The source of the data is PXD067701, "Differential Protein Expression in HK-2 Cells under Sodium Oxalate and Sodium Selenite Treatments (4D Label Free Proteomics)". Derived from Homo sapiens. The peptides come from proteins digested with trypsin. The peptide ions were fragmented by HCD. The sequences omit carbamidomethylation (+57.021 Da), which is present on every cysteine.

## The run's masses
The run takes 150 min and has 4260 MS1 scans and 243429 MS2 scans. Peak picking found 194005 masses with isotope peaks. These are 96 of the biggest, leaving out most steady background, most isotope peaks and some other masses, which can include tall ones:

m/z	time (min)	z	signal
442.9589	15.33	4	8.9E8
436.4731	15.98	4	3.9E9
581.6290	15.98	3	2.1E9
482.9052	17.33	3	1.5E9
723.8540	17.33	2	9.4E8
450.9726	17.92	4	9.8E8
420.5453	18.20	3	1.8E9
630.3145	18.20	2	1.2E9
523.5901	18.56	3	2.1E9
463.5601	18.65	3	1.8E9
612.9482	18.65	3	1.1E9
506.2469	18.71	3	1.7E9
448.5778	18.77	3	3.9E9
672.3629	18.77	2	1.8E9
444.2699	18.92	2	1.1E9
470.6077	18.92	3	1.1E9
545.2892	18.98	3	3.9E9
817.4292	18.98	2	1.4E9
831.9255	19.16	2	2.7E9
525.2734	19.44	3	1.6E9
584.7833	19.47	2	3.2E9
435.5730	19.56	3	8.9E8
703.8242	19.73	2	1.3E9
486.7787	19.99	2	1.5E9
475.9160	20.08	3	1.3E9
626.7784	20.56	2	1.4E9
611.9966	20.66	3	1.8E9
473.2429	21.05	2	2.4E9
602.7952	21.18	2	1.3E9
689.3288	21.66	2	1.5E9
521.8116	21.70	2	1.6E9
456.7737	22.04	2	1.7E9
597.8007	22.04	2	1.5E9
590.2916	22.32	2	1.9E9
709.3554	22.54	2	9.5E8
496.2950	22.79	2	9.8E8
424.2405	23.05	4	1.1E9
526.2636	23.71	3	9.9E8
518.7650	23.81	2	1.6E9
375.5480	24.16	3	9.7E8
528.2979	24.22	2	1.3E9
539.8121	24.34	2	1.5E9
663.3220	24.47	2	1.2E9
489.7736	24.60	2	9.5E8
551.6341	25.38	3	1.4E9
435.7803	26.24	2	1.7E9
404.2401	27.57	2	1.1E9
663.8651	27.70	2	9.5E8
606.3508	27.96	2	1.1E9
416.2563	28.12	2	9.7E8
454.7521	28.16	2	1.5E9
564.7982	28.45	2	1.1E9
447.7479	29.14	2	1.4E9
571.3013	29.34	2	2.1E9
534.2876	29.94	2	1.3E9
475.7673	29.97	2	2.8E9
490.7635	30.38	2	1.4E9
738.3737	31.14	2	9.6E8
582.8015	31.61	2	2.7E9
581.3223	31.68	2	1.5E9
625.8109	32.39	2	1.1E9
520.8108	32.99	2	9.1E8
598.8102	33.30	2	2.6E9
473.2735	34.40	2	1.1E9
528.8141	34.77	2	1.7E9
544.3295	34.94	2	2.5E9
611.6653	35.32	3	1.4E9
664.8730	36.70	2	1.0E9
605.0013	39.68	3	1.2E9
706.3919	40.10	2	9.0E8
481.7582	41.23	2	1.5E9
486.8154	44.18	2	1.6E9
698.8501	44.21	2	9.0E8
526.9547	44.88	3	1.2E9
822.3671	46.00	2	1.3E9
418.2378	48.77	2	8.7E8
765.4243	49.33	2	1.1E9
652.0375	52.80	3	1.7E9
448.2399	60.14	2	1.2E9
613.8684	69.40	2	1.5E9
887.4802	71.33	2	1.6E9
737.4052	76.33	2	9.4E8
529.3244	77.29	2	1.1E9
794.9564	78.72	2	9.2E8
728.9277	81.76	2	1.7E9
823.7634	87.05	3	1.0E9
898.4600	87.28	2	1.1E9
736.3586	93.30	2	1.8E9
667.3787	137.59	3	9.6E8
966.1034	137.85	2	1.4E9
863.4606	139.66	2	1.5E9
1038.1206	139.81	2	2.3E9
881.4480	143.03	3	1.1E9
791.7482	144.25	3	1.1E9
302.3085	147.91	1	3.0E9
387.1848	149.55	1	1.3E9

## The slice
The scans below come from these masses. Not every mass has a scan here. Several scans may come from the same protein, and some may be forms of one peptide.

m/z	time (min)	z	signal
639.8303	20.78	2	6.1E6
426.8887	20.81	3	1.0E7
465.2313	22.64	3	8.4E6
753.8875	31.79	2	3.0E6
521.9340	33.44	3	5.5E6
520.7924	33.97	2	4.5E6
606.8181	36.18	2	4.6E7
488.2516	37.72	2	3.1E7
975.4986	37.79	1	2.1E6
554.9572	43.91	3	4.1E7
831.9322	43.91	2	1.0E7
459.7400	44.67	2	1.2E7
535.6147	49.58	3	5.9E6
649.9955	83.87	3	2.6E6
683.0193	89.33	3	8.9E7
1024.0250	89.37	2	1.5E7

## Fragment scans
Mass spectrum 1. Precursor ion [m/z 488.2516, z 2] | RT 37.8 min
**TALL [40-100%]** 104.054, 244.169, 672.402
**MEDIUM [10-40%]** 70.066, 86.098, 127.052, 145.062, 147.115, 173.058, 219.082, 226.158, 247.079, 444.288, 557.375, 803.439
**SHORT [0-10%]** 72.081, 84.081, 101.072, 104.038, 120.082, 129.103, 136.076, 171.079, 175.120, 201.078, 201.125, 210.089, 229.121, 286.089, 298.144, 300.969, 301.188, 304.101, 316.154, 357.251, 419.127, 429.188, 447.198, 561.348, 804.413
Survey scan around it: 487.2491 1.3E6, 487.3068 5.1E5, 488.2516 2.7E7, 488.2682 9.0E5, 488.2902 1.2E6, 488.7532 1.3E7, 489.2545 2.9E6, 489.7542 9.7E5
ID: GDMDISLPK (99%)
Source protein: Neuroblast differentiation-associated protein AHNAK (AHNAK, Q09666)
Peaks accounted for:
  70.066 immonium P
  84.081 immonium K-NH3
  86.098 immonium L/I
  104.054 immonium M
  129.103 y1-H2O
  145.062 a2
  147.115 y1
  173.058 b2
  201.125 int(IS)
  219.082 int(DM-CO)
  226.158 y2-H2O
  229.121 int(DI)
  244.169 y2
  247.079 int(DM)
  286.089 b3-H2O
  298.144 int(DIS-H2O)
  304.101 b3
  316.154 int(DIS)
  357.251 y3
  419.127 b4
  444.288 y4
  447.198 int(MDIS)
  557.375 y5
  672.402 y6
  803.439 y7

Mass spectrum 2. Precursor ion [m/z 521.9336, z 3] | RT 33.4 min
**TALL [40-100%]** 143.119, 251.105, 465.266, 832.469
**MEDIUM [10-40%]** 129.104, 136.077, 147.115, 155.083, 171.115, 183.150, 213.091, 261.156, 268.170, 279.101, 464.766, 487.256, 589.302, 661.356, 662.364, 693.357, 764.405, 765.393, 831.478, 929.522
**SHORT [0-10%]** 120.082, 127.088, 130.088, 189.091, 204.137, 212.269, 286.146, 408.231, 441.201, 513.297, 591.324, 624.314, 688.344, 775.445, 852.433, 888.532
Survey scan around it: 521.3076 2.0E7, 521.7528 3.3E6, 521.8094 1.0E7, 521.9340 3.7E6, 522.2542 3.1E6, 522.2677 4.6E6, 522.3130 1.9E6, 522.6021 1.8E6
ID: GIDTPDIDIHGPEGK (99%)
Source protein: Neuroblast differentiation-associated protein AHNAK (AHNAK, Q09666)
Peaks accounted for:
  129.104 y1-H2O
  130.088 y1-NH3
  143.119 a2
  147.115 y1
  171.115 b2
  204.137 y2
  286.146 b3
  441.201 int(PDID)
  487.256 y5
  589.302 y11++
  624.314 y6
  688.344 y13-H2O++
  852.433 y8

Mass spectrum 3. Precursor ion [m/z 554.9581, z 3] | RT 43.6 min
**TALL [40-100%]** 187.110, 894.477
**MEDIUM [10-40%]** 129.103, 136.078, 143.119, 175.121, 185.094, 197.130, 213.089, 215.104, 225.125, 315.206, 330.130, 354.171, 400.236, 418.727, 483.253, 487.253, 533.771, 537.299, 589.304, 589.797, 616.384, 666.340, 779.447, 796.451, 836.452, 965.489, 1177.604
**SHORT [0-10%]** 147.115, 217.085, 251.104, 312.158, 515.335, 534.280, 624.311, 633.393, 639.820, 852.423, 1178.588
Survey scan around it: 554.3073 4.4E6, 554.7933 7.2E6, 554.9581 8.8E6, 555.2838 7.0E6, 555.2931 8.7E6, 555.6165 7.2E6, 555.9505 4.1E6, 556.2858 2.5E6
Compared with scan 2, the neutral mass is about 99.07 Da heavier. The peaks in common include scan 2's y1, y5, y6, y8 and y11++.
ID: VGIDTPDIDIHGPEGK (90%)
Source protein: Neuroblast differentiation-associated protein AHNAK (AHNAK, Q09666)
Peaks accounted for:
  129.103 a2
  147.115 y1
  187.110 y2-NH3
  483.253 y9++
  487.253 y5
  589.304 y11++
  624.311 y6
  639.820 y12++
  852.423 y8
  965.489 y9
  1177.604 y11

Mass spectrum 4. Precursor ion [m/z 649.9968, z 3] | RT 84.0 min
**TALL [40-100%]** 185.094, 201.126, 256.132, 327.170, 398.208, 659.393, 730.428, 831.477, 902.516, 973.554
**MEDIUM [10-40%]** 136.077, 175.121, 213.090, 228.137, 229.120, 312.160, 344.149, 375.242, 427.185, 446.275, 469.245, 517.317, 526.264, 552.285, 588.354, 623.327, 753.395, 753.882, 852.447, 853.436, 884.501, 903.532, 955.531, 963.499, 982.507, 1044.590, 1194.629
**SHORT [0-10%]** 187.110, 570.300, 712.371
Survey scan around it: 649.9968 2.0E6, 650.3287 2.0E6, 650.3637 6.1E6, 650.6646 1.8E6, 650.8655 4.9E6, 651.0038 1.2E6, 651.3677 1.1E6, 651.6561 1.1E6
ID: DIDVPDVDVQGPDWHLK (50%)
Source protein: Neuroblast differentiation-associated protein AHNAK (AHNAK, Q09666), if the peptide is right
Peaks accounted for:
  201.126 a2
  229.120 b2
  344.149 b3
  398.208 y6++
  852.447 y7

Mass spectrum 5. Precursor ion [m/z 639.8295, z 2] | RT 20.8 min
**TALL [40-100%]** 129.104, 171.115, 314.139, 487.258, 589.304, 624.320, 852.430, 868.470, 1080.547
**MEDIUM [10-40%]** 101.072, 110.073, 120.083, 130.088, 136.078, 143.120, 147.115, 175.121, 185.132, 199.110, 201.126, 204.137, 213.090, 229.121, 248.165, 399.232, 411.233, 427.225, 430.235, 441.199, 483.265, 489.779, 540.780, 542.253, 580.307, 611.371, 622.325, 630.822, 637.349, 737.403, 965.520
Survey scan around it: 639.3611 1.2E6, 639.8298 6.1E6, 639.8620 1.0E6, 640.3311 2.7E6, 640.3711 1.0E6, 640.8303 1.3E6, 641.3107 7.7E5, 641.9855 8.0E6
Relative to scan 2, this peptide measures about 285.13 Da lighter. Recurring here: scan 2's y1, y2, y5, y6, y8 and y11++.
ID: TPDIDIHGPEGK (99%)
Source protein: Neuroblast differentiation-associated protein AHNAK (AHNAK, Q09666)
Peaks accounted for:
  110.073 immonium H
  129.104 y1-H2O
  130.088 y1-NH3
  147.115 y1
  171.115 a2
  199.110 b2
  201.126 int(DI-CO)
  204.137 y2
  213.090 int(PD)
  229.121 int(DI)
  314.139 b3
  399.232 a4
  427.225 b4
  430.235 y4
  483.265 y9++
  487.258 y5
  540.780 y10++
  542.253 b5
  589.304 y11++
  624.320 y6
  630.822 prec-H2O++
  737.403 y7
  852.430 y8
  965.520 y9
  1080.547 y10

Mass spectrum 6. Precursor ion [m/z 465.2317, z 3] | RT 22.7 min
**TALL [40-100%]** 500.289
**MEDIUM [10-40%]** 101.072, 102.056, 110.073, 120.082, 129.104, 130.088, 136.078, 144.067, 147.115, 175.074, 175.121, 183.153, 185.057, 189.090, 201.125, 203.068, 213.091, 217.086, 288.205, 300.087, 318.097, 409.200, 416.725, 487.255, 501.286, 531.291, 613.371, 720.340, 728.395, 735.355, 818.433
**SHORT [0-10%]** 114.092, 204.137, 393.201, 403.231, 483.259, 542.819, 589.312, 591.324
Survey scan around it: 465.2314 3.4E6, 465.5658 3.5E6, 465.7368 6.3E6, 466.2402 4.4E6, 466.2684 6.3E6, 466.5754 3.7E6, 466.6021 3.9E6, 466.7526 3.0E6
Against scan 5, this peptide measures about 115.03 Da heavier. Recurring here: scan 5's y1, y2, y5, y9++ and y11++.
ID: DTPDIDIHGPEGK (90%)
Source protein: Neuroblast differentiation-associated protein AHNAK (AHNAK, Q09666)
Peaks accounted for:
  102.056 immonium E
  110.073 immonium H
  129.104 y1-H2O
  130.088 y1-NH3
  147.115 y1
  189.090 a2
  204.137 y2
  217.086 b2
  483.259 y9++
  487.255 y5
  589.312 y11++

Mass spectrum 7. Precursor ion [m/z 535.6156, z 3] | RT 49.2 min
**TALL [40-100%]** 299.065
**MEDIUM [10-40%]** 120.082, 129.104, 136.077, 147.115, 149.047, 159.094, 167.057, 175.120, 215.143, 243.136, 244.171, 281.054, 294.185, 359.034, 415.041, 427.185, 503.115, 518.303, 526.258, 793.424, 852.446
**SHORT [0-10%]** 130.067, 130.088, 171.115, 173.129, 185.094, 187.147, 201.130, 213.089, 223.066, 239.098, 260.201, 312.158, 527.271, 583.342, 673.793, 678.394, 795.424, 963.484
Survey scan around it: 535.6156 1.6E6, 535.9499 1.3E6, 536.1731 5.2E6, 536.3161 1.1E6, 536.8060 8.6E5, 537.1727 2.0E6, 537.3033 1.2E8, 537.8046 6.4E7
ID: VPDVDVQGPDWHLK (99%)
Source protein: Neuroblast differentiation-associated protein AHNAK (AHNAK, Q09666)
Peaks accounted for:
  129.104 y1-H2O
  130.088 y1-NH3
  147.115 y1
  159.094 immonium W
  260.201 y2
  312.158 b3
  526.258 b5
  583.342 y4
  795.424 y6
  852.446 y7
  963.484 y8-NH3

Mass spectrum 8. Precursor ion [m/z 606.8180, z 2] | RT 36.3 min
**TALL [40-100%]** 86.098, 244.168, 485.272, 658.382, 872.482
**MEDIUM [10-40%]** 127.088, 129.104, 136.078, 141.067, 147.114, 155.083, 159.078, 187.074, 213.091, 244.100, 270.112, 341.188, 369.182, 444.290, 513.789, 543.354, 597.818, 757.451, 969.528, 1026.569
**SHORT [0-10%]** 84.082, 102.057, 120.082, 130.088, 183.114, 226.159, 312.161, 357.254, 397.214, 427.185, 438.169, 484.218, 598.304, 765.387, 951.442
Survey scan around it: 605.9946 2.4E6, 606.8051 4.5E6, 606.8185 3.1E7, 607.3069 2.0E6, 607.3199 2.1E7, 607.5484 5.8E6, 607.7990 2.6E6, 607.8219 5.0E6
ID: GEGPDVDVSLPK (99%)
Source protein: Neuroblast differentiation-associated protein AHNAK (AHNAK, Q09666)
Peaks accounted for:
  84.082 immonium K-NH3
  86.098 immonium L/I
  102.057 immonium E
  127.088 int(GP-CO)
  129.104 y1-H2O
  130.088 y1-NH3
  147.114 y1
  155.083 int(GP)
  159.078 a2
  187.074 b2
  213.091 int(PD)
  226.159 y2-H2O
  244.100 b3
  244.168 y2
  270.112 int(GPD)
  312.161 int(PDV)
  357.254 y3
  369.182 int(GPDV)
  427.185 int(PDVD)
  438.169 b5-H2O
  444.290 y4
  485.272 y9++
  513.789 y10++
  543.354 y5
  597.818 prec-H2O++
  598.304 prec-NH3++
  658.382 y6
  757.451 y7
  872.482 y8
  951.442 b10-H2O
  969.528 y9
  1026.569 y10

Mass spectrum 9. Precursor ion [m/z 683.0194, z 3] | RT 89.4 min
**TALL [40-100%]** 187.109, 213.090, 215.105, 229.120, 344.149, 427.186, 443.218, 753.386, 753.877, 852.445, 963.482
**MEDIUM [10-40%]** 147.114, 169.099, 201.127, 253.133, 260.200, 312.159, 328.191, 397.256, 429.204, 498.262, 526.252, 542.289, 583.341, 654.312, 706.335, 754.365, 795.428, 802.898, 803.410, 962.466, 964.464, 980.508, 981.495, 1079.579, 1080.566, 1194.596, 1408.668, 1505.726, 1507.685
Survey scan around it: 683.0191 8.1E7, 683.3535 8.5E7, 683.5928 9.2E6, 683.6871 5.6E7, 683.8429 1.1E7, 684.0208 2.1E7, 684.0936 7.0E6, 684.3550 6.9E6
Against scan 7, the neutral mass is about 442.21 Da heavier. The peaks in common include scan 7's y1, y2, y4, y6 and y7. Shifted by that mass: that scan's b3 to 754.365 (b7 here).
ID: VDIDVPDVDVQGPDWHLK (99%)
Source protein: Neuroblast differentiation-associated protein AHNAK (AHNAK, Q09666)
Peaks accounted for:
  147.114 y1
  187.109 a2
  201.127 int(DI-CO)
  213.090 int(PD)
  215.105 b2
  229.120 int(DI)
  260.200 y2
  312.159 int(DVP)
  328.191 b3
  344.149 int(DID)
  397.256 y3
  427.186 int(DVPD)
  429.204 int(DVDV)
  443.218 b4
  526.252 int(PDVDV)
  542.289 b5
  583.341 y4
  654.312 int(PDVDVQ)
  753.386 y13++
  754.365 b7
  795.428 y6
  802.898 y14++
  852.445 y7
  963.482 y8-NH3
  980.508 y8
  1079.579 y9
  1194.596 y10
  1408.668 y12
  1505.726 y13

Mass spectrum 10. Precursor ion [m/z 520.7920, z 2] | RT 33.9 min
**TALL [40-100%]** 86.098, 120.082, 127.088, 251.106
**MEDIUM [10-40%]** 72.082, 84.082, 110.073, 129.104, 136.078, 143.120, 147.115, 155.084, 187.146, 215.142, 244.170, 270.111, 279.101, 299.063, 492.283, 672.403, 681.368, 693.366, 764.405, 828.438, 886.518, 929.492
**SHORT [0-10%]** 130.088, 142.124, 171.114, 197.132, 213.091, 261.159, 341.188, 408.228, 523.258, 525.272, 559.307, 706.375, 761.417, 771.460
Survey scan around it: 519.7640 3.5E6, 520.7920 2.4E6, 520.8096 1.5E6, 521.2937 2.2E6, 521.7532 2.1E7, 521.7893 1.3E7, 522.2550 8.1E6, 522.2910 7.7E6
ID: GPDVDVTLPK (99%)
Source protein: Neuroblast differentiation-associated protein AHNAK (AHNAK, Q09666)
Peaks accounted for:
  72.082 immonium V
  84.082 immonium K-NH3
  86.098 immonium L/I
  127.088 a2
  129.104 y1-H2O
  130.088 y1-NH3
  147.115 y1
  155.084 b2
  244.170 y2
  270.111 b3
  492.283 y9++
  672.403 y6
  771.460 y7

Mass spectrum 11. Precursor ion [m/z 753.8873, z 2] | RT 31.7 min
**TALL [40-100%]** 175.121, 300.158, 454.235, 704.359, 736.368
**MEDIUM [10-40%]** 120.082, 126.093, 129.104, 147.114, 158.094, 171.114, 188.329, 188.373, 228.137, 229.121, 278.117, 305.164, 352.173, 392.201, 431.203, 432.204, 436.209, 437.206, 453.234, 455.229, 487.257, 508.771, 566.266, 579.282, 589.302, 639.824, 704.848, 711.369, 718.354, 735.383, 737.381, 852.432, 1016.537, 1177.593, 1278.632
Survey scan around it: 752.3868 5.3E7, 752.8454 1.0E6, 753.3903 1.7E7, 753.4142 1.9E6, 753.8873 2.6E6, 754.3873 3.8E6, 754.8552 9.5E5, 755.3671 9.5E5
Against scan 2, this peptide measures about 57.02 Da lighter. The peaks in common include scan 2's y1, y5, y8 and y11++. Shifted by that mass: that scan's b3 to 229.121 (b2 here).
ID: IDTPDIDIHGPEGK (90%)
Source protein: Neuroblast differentiation-associated protein AHNAK (AHNAK, Q09666)
Peaks accounted for:
  129.104 y1-H2O
  147.114 y1
  229.121 b2
  487.257 y5
  589.302 y11++
  639.824 y12++
  852.432 y8
  1177.593 y11
  1278.632 y12

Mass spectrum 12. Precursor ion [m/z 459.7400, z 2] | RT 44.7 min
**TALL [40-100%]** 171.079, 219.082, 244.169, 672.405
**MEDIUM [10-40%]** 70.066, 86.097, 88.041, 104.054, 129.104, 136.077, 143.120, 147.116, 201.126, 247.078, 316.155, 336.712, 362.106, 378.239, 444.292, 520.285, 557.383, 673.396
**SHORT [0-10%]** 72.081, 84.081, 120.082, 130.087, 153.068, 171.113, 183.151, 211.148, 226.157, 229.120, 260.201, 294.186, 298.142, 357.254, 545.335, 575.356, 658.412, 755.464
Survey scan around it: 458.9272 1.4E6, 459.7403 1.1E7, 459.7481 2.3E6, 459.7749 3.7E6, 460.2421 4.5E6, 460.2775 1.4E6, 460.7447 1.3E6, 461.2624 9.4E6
Against scan 1, this peptide measures about 57.02 Da lighter. Shared peaks include scan 1's y1, y2, y3, y4 and y6. Moved by the same mass: scan 1's b3 to 247.078 (b2 here), b4 to 362.106 (b3 here).
ID: DMDISLPK (99%)
Source protein: Neuroblast differentiation-associated protein AHNAK (AHNAK, Q09666)
Peaks accounted for:
  70.066 immonium P
  84.081 immonium K-NH3
  86.097 immonium L/I
  88.041 a1
  104.054 immonium M
  129.104 y1-H2O
  130.087 y1-NH3
  147.116 y1
  183.151 int(LP-CO)
  201.126 int(IS)
  211.148 int(LP)
  219.082 a2
  226.157 y2-H2O
  229.120 int(DI)
  244.169 y2
  247.078 b2
  298.142 int(DIS-H2O)
  316.155 int(DIS)
  357.254 y3
  362.106 b3
  444.292 y4
  672.405 y6

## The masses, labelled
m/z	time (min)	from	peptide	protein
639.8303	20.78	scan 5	TPDIDIHGPEGK	AHNAK
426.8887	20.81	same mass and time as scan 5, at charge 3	TPDIDIHGPEGK	AHNAK
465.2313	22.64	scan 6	DTPDIDIHGPEGK	AHNAK
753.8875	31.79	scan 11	IDTPDIDIHGPEGK	AHNAK
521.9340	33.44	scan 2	GIDTPDIDIHGPEGK	AHNAK
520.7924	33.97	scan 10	GPDVDVTLPK	AHNAK
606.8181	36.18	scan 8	GEGPDVDVSLPK	AHNAK
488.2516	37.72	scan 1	GDMDISLPK	AHNAK
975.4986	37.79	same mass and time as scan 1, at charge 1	GDMDISLPK	AHNAK
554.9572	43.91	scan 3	VGIDTPDIDIHGPEGK	AHNAK
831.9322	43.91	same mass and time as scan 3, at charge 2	VGIDTPDIDIHGPEGK	AHNAK
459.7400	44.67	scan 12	DMDISLPK	AHNAK
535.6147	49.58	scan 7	VPDVDVQGPDWHLK	AHNAK
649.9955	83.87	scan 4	DIDVPDVDVQGPDWHLK (only a guess)	AHNAK, if the peptide is right
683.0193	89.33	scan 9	VDIDVPDVDVQGPDWHLK	AHNAK
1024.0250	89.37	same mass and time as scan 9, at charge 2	VDIDVPDVDVQGPDWHLK	AHNAK

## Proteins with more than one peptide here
- Scans 1, 2, 3, 5, 6, 7, 8, 9, 10, 11 and 12: 11 peptides of Neuroblast differentiation-associated protein AHNAK (AHNAK, Q09666). These scans cover residues 4098-4111, 4170-4187, 4333-4342, 4560-4575, 4609-4617 and 4795-4806 of its 5890 residues. Scan 4 may belong here too.